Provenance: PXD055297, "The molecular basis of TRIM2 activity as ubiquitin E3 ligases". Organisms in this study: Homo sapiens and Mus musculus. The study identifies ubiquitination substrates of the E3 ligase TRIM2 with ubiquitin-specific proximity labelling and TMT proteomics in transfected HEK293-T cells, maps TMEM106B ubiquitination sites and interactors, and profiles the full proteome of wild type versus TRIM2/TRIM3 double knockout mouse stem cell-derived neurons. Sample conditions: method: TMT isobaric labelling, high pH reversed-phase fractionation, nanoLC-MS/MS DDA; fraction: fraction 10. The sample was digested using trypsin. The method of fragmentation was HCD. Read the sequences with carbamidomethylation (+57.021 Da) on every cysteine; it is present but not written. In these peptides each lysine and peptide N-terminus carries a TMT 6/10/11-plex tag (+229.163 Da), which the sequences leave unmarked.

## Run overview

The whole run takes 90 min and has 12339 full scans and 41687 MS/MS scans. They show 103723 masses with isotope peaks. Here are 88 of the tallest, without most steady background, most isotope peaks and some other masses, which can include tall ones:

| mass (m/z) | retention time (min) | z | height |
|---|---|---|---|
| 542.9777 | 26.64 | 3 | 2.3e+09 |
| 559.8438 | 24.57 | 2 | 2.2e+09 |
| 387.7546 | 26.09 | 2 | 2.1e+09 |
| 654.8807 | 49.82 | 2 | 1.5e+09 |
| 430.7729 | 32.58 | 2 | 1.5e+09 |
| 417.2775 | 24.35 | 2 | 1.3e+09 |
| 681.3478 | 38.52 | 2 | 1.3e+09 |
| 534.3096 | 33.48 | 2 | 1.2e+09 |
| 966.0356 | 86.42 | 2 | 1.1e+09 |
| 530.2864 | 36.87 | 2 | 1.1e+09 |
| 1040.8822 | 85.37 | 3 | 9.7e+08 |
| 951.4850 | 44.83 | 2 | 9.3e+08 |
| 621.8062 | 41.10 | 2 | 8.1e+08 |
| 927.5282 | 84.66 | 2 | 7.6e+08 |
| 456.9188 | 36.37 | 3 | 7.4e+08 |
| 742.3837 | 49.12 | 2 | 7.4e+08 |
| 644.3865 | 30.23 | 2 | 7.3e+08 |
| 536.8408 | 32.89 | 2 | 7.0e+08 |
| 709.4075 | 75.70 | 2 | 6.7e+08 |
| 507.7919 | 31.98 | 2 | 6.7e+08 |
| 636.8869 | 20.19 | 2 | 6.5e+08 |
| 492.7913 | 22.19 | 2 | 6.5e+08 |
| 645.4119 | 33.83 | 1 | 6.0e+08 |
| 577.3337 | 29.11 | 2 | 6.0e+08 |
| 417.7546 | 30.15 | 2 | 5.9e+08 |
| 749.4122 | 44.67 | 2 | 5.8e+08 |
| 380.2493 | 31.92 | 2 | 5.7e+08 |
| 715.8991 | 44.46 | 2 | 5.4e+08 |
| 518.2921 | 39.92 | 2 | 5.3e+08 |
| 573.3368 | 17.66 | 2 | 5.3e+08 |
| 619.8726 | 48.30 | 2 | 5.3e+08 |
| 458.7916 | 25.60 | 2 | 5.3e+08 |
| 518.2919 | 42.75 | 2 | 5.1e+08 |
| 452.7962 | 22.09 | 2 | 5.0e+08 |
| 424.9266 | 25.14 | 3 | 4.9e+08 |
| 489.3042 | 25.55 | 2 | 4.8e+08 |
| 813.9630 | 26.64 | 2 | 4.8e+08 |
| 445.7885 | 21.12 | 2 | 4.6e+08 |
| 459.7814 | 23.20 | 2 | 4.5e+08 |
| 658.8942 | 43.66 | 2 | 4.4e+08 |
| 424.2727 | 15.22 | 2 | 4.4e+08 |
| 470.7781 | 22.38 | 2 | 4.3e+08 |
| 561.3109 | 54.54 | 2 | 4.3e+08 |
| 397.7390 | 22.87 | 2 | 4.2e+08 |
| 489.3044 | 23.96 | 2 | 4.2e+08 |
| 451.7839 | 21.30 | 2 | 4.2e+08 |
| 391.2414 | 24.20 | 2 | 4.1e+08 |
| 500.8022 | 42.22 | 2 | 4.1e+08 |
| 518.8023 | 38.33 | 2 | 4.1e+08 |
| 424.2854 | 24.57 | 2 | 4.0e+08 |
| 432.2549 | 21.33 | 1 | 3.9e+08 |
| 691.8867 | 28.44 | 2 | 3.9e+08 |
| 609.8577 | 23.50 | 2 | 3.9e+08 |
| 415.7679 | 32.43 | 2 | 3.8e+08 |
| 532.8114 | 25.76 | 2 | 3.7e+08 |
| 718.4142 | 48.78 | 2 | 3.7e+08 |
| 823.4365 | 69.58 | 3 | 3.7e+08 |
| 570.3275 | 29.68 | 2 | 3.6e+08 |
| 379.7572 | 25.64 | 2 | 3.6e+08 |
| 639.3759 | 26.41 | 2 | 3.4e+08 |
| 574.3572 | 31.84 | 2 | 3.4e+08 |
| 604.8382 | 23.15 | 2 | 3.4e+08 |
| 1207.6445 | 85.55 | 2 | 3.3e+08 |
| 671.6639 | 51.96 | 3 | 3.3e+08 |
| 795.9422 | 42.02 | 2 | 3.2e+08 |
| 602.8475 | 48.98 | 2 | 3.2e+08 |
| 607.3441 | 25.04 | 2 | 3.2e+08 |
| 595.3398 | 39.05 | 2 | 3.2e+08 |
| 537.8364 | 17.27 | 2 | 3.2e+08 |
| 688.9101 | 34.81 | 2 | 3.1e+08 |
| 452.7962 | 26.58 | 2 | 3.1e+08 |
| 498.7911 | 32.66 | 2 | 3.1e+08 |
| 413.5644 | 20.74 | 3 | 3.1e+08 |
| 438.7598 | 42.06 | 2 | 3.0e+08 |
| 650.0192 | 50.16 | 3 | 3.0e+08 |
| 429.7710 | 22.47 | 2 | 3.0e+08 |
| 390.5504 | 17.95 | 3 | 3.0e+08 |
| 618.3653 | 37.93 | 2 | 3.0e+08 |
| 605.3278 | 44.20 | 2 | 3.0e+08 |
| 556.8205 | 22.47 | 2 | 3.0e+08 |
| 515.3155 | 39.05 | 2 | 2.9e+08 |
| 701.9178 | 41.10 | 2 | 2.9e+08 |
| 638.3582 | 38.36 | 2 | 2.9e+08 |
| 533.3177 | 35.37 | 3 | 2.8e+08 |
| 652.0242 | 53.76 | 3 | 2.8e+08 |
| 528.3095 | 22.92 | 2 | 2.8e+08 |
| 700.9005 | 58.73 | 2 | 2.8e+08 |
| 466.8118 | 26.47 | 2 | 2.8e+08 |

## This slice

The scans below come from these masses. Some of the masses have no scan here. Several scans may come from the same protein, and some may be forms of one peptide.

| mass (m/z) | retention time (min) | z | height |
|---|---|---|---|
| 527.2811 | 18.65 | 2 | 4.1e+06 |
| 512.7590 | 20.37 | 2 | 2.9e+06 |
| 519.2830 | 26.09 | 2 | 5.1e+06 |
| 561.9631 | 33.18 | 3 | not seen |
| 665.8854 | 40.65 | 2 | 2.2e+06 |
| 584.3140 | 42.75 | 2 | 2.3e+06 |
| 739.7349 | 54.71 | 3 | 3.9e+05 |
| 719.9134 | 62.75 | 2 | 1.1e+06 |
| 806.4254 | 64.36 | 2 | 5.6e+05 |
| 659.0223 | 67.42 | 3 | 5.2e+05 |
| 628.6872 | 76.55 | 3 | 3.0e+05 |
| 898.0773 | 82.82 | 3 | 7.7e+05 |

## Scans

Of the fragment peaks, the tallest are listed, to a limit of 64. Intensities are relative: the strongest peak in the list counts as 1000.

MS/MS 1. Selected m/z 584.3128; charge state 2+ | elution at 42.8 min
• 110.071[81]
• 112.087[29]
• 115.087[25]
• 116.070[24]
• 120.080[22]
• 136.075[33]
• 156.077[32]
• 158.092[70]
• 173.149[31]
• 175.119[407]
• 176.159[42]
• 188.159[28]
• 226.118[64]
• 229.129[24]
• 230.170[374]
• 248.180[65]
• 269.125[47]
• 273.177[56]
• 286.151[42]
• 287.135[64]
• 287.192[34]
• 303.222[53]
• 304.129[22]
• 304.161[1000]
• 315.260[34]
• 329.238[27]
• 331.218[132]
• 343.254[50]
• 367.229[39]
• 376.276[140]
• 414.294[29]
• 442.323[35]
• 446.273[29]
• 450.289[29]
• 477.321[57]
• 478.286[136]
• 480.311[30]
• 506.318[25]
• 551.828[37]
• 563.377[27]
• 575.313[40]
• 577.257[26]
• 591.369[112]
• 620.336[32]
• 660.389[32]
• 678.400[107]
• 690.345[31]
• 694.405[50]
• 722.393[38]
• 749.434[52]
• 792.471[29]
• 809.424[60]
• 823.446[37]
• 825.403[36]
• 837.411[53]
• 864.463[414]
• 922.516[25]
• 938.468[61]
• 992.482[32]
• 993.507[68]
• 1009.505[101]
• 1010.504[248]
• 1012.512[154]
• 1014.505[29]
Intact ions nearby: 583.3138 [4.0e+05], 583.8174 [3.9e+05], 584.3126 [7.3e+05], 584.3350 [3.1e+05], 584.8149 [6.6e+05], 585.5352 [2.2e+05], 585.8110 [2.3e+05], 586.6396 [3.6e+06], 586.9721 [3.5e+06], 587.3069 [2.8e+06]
Possible sequences:
- TFLSADER (prob. 99%)
Protein: Phosphoinositide 3-kinase regulatory subunit 4 (Pik3r4, Q8VD65)
Fragment matches:
mz,ion
112.09,immonium R-NH3
120.08,immonium F
158.09,y1-NH3
175.12,y1
230.17,cleaved tag
286.15,y2-H2O
287.14,y2-NH3
303.22,a1
304.16,y2
331.22,b1
450.29,a2
478.29,b2
563.38,a3
575.31,prec-H2O++
577.26,y5
591.37,b3
660.39,b4-H2O
678.40,b4
690.35,y6
749.43,b5
837.41,y7
864.46,b6
993.51,b7

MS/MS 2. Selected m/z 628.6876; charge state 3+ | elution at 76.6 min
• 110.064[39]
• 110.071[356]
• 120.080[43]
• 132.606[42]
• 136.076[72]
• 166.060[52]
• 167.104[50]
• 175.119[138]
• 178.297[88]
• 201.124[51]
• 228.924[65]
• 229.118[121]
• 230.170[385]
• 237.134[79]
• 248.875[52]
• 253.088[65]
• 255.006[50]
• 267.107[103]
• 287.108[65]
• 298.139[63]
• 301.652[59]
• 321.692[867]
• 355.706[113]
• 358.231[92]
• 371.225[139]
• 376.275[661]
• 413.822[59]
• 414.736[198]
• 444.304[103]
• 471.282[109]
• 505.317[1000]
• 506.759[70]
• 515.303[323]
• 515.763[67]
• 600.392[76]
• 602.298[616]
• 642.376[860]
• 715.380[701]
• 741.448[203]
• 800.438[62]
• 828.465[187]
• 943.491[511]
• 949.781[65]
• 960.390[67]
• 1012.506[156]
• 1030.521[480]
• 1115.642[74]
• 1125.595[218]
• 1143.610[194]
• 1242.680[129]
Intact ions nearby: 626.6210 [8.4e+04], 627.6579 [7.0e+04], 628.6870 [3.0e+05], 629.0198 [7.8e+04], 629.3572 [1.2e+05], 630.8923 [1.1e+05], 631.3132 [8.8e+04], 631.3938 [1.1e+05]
Possible sequences:
- QEDLLDSLVHEK (prob. 99%)
Protein: Transmembrane protein 179 (Tmem179, Q8BHH9)
Fragment matches:
mz,ion
110.07,immonium H
201.12,int. SL
229.12,int. DL
230.17,cleaved tag
237.13,int. VH
267.11,int. HE
321.69,y3++
358.23,b1
371.23,y4++
376.28,y1
471.28,y6++
505.32,y2
602.30,b3
642.38,y3
715.38,b4
741.45,y4
828.47,b5
943.49,b6
1012.51,b7-H2O
1030.52,b7
1125.60,b8-H2O
1143.61,b8
1242.68,b9

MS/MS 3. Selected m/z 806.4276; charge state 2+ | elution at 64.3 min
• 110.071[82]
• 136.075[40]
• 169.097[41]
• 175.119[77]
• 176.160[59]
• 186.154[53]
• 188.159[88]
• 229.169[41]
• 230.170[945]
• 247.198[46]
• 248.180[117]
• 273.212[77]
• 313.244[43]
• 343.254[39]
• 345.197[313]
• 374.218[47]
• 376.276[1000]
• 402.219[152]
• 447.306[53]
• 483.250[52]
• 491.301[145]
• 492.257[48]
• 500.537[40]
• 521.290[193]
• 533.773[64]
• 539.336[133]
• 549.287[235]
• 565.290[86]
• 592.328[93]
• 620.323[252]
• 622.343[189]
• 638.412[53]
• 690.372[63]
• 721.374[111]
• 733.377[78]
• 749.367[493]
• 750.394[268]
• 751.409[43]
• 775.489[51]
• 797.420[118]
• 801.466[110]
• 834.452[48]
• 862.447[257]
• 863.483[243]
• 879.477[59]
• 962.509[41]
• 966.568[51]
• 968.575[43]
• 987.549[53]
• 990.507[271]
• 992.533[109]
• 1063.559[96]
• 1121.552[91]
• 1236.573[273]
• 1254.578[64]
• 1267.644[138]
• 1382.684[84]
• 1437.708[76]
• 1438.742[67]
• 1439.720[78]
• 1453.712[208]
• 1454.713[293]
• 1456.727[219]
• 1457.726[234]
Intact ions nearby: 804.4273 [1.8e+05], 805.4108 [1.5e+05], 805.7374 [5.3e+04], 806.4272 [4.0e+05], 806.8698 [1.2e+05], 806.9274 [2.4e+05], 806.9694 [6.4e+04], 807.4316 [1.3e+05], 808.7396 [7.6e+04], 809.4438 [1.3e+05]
Possible sequences:
- DGFAELQMDK (prob. 99%)
Protein: Plexin-C1 (Plxnc1, Q9QZC2)
Fragment matches:
mz,ion
230.17,cleaved tag
345.20,b1
374.22,a2
376.28,y1
402.22,b2
491.30,y2
521.29,a3
549.29,b3
592.33,a4
620.32,b4
622.34,y3
721.37,a5
733.38,y4-NH3
749.37,b5
750.39,y4
797.42,prec-H2O++
834.45,a6
862.45,b6
863.48,y5
962.51,a7
990.51,b7
992.53,y6
1063.56,y7
1121.55,b8
1236.57,b9
1267.64,y9

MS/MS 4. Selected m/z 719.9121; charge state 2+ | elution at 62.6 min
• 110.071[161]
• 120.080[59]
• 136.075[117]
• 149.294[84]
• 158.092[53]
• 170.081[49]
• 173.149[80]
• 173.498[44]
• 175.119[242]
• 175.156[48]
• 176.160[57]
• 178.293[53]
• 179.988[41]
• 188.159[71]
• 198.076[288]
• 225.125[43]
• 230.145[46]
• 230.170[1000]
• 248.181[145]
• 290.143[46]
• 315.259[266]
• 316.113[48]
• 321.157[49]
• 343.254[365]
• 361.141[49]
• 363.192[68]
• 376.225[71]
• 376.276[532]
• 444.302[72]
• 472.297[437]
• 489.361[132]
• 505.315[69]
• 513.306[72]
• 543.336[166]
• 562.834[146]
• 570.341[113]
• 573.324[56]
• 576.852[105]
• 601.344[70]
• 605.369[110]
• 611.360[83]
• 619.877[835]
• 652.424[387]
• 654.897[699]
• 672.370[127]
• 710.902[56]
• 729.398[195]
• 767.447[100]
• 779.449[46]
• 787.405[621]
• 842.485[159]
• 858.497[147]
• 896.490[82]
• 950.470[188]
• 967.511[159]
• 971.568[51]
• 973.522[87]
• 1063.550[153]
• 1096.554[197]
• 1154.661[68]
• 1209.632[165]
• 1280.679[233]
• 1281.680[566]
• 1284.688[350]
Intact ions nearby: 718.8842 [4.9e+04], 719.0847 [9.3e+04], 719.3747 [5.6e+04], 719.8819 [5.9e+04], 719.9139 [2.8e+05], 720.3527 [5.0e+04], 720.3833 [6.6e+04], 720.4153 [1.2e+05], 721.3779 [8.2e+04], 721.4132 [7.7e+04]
Possible sequences:
- LEAEDYLK (prob. 99%)
Protein: Phosphoinositide 3-kinase regulatory subunit 4 (Pik3r4, Q8VD65)
Fragment matches:
mz,ion
136.08,immonium Y
230.17,cleaved tag
315.26,a1
316.11,int. AED
343.25,b1
376.28,y1
444.30,a2
472.30,b2
489.36,y2
543.34,b3
652.42,y3
672.37,b4
710.90,prec-H2O++
767.45,y4
787.41,b5
896.49,y5
950.47,b6
1063.55,b7
1096.55,y7

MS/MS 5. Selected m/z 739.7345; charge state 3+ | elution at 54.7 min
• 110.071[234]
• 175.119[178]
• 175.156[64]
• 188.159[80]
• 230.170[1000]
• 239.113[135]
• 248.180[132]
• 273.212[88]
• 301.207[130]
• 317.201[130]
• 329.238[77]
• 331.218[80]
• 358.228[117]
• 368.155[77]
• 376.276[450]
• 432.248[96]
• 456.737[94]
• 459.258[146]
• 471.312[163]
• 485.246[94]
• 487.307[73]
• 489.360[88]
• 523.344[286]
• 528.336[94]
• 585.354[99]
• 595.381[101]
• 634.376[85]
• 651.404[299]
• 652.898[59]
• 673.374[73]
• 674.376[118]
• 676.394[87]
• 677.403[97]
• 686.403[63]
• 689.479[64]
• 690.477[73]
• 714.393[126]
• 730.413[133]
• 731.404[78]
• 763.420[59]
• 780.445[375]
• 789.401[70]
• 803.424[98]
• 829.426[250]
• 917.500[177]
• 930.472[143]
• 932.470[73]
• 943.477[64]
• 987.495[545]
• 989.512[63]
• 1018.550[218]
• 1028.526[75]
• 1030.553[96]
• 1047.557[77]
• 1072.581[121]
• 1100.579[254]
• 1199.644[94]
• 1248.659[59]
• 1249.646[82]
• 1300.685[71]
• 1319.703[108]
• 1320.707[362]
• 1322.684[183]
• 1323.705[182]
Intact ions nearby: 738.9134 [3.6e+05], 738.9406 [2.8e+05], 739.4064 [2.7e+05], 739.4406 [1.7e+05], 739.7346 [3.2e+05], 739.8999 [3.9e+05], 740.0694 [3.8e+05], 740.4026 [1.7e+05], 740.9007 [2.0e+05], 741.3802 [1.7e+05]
Possible sequences:
- GALGGEDTGIVTHEQFK (prob. 99%)
Protein: Serine/threonine-protein kinase PAK 6 (Pak6, Q3ULB5)
Fragment matches:
mz,ion
110.07,immonium H
230.17,cleaved tag
239.11,int. TH
358.23,b2
368.16,int. THE
376.28,y1
459.26,y5++
471.31,b3
523.34,y2
528.34,b4
585.35,b5
634.38,y3-NH3
651.40,y3
686.40,a6
714.39,b6
763.42,y4-NH3
780.45,y4
829.43,b7
917.50,y5
930.47,b8
987.50,b9
1018.55,y6
1072.58,a10
1100.58,b10
1199.64,b11
1300.69,b12

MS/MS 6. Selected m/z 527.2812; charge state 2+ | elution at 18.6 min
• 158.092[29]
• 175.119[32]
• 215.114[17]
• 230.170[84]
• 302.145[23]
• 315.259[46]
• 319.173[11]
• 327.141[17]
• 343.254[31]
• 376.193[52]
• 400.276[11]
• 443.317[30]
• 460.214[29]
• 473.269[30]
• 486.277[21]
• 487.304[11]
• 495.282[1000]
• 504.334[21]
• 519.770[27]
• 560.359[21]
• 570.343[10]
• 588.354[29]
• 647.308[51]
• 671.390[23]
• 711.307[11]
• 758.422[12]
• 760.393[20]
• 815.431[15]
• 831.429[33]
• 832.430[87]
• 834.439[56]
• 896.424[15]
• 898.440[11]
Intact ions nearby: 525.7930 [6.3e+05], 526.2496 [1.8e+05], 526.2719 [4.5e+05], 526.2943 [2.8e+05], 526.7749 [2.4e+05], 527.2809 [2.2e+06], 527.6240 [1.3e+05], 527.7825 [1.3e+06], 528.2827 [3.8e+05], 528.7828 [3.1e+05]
Possible sequences:
- IGSTM(+15.99)SGR (prob. 90%)
Protein: Histone deacetylase complex subunit SAP18 (Sap18, O55128)
Fragment matches:
mz,ion
158.09,y1-NH3
175.12,y1
215.11,y2-NH3
230.17,cleaved tag
302.15,y3-NH3
315.26,a1
319.17,y3
343.25,b1
400.28,b2
487.30,b3
495.28,prec-CH4SO++
560.36,a4
570.34,b4-H2O
588.35,b4
647.31,y7-CH4SO
671.39,b5-CH4SO
711.31,y7
758.42,b6-CH4SO

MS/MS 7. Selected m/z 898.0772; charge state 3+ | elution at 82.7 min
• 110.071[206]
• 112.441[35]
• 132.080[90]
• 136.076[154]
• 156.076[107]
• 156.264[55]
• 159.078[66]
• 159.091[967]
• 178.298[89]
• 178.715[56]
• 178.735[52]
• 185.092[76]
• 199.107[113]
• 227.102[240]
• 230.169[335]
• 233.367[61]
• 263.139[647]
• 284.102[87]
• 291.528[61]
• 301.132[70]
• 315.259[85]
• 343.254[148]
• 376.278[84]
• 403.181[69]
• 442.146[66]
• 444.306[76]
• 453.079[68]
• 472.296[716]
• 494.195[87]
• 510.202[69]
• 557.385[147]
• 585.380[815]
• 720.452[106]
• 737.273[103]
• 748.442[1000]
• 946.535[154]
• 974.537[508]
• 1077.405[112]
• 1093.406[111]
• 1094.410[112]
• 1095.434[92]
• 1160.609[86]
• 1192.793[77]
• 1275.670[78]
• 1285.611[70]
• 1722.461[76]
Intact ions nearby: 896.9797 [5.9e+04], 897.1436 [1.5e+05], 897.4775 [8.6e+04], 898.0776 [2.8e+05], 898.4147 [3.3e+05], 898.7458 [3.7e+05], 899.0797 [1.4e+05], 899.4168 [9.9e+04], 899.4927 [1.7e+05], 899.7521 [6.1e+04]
Possible sequences: none found

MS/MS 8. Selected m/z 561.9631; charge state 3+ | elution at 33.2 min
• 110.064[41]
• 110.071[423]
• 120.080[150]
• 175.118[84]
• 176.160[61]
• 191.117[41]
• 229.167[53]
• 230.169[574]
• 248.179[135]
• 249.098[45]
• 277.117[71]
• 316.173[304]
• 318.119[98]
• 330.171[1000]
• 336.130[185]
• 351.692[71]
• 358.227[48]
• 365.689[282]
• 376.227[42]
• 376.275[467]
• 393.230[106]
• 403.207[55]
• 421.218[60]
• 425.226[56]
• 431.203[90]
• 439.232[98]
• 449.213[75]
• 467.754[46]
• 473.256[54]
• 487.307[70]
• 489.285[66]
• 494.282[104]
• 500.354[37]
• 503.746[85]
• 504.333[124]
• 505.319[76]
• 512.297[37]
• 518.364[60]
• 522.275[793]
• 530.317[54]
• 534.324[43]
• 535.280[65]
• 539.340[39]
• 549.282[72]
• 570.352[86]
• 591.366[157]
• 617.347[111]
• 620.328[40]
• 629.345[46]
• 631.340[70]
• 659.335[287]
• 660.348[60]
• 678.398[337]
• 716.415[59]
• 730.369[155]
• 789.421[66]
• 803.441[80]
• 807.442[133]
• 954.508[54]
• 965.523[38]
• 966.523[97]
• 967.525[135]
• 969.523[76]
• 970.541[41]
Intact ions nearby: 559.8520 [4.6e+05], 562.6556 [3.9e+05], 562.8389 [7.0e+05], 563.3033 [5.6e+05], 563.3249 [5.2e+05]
Possible sequences:
- YEHAFESSQK (prob. 99%)
Protein: Protein yippee-like 2 (Ypel2, Q65Z95) (or a close relative)
Fragment matches:
mz,ion
110.07,immonium H
120.08,immonium F
230.17,cleaved tag
277.12,int. FE
330.17,b3++
365.69,b4++
376.28,y1
393.23,b1
487.31,y2-NH3
494.28,a2
503.75,b6++
504.33,y2
522.28,b2
591.37,y3
631.34,a3
659.34,b3
678.40,y4
730.37,b4
807.44,y5
954.51,y6

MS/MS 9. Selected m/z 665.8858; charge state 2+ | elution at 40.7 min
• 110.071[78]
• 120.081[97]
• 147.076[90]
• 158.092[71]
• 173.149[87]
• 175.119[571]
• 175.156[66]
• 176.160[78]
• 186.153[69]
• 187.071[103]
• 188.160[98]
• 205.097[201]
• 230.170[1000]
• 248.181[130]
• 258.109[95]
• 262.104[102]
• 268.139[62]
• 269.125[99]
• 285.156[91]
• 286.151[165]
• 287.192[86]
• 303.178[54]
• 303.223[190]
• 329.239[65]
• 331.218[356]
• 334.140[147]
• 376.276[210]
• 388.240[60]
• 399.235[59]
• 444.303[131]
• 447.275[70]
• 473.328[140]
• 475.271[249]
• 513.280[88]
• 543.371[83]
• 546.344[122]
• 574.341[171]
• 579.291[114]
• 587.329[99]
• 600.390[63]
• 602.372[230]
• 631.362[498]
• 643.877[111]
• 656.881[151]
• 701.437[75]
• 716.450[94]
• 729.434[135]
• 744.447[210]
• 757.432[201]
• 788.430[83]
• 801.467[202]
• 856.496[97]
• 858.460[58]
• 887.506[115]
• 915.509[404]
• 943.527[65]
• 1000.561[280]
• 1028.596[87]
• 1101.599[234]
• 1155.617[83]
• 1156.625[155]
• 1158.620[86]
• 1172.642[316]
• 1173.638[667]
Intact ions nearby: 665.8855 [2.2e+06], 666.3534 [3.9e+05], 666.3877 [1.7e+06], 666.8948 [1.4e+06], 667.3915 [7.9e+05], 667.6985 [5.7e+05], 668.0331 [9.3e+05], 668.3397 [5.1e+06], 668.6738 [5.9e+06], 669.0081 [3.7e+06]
Possible sequences:
- TGSVGIGNLQR (prob. 99%)
Protein: Plakophilin-4 (Pkp4, Q68FH0)
Fragment matches:
mz,ion
158.09,y1-NH3
175.12,y1
230.17,cleaved tag
285.16,int. IGN
286.15,y2-NH3
303.18,y2
303.22,a1
331.22,b1
388.24,b2
399.24,y3-NH3
447.28,a3
475.27,b3
513.28,y4-NH3
546.34,a4
574.34,b4
587.33,y5
631.36,b5
656.88,prec-H2O++
716.45,a6
744.45,b6
757.43,y7
801.47,b7
856.50,y8
915.51,b8
943.53,y9
1000.56,y10
1028.60,b9

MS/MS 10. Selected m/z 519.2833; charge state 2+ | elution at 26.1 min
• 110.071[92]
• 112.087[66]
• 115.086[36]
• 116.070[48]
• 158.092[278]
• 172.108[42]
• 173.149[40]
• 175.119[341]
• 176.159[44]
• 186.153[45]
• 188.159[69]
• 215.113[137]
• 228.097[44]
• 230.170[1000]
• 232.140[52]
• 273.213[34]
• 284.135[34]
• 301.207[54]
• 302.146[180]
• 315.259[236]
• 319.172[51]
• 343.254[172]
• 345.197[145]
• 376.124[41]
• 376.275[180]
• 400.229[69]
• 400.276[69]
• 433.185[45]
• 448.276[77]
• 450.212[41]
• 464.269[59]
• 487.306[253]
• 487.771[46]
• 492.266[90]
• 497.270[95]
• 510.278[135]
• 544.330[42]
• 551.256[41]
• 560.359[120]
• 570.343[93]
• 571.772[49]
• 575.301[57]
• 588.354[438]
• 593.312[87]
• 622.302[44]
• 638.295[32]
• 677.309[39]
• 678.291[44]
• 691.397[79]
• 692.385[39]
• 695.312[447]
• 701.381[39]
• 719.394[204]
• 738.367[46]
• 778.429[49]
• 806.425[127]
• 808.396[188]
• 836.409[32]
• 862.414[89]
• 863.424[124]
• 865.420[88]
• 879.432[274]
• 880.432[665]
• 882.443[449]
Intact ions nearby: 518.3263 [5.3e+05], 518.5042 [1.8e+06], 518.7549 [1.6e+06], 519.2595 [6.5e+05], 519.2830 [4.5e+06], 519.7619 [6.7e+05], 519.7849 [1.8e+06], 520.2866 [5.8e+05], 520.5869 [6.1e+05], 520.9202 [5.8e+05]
Compared with scan 6, the neutral mass is about 16.00 Da lighter. Shared peaks include scan 6's b1, b2, b3, b4, y1 and y3. Shifted by that mass: that scan's y7 to 695.31.
Possible sequences:
- IGSTMSGR (prob. 99%)
Protein: Histone deacetylase complex subunit SAP18 (Sap18, O55128)
Fragment matches:
mz,ion
112.09,immonium R-NH3
158.09,y1-NH3
175.12,y1
215.11,y2-NH3
230.17,cleaved tag
232.14,y2
302.15,y3-NH3
315.26,a1
319.17,y3
343.25,b1
400.28,b2
433.19,y4-NH3
450.21,y4
487.31,b3
510.28,prec-H2O++
551.26,y5
560.36,a4
570.34,b4-H2O
588.35,b4
638.30,y6
677.31,y7-H2O
678.29,y7-NH3
691.40,a5
695.31,y7
701.38,b5-H2O
719.39,b5
778.43,a6
806.43,b6

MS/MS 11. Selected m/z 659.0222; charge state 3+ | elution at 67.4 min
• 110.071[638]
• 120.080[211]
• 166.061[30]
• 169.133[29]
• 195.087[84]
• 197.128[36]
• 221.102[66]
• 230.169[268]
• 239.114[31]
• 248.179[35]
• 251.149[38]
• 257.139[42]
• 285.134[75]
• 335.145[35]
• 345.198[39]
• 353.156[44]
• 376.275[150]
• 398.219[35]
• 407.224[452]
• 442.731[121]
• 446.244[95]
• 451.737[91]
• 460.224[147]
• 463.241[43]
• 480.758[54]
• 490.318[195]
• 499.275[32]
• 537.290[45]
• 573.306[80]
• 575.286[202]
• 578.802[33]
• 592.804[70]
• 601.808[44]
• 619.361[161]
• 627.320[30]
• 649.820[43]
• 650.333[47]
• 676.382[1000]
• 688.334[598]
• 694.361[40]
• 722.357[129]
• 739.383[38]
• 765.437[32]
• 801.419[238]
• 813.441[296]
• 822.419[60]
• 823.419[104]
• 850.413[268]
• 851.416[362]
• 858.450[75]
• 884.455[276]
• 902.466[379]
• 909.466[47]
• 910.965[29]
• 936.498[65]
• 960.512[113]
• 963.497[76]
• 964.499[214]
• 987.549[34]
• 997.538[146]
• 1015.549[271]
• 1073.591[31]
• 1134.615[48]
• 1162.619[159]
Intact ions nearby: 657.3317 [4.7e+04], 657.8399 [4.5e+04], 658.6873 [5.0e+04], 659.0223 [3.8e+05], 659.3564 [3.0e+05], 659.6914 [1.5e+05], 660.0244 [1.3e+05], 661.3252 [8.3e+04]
Possible sequences:
- DDIDITLFHGENK (prob. 99%)
Protein: Plexin-C1 (Plxnc1, Q9QZC2)
Fragment matches:
mz,ion
110.07,immonium H
120.08,immonium F
195.09,int. HG
230.17,cleaved tag
257.14,int. FH-CO
285.13,int. FH
345.20,b1
376.28,y1
398.22,y5-H2O++
407.22,y5++
460.22,b2
480.76,y6++
490.32,y2
573.31,b3
619.36,y3
676.38,y4
688.33,b4
801.42,b5
813.44,y5
884.46,b6-H2O
902.47,b6
960.51,y6
987.55,a7
997.54,b7-H2O
1015.55,b7
1073.59,y7
1134.62,a8
1162.62,b8

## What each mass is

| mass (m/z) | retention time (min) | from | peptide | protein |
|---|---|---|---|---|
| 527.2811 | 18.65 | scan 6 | IGSTM(+15.99)SGR | Sap18 |
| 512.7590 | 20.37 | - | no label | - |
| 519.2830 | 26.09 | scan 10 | IGSTMSGR | Sap18 |
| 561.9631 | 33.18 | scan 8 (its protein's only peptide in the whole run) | YEHAFESSQK | Ypel2 (or a close relative) (rests on one peptide) |
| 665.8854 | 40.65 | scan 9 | TGSVGIGNLQR | Pkp4 |
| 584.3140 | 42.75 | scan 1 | TFLSADER | Pik3r4 |
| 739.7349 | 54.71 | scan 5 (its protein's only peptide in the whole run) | GALGGEDTGIVTHEQFK | Pak6 (rests on one peptide) |
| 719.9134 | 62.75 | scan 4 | LEAEDYLK | Pik3r4 |
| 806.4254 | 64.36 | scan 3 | DGFAELQMDK | Plxnc1 |
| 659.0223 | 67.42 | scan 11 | DDIDITLFHGENK | Plxnc1 |
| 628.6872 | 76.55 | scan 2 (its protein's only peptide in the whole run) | QEDLLDSLVHEK | Tmem179 (rests on one peptide) |
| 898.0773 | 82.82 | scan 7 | no label | - |

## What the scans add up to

- Scans 1 and 4: 2 peptides of Phosphoinositide 3-kinase regulatory subunit 4 (Pik3r4, Q8VD65). These scans cover residues 302-309 and 335-342 of its 1358 residues.
- Scans 3 and 11: 2 peptides of Plexin-C1 (Plxnc1, Q9QZC2). These scans cover residues 881-893 and 1000-1009 of its 1574 residues.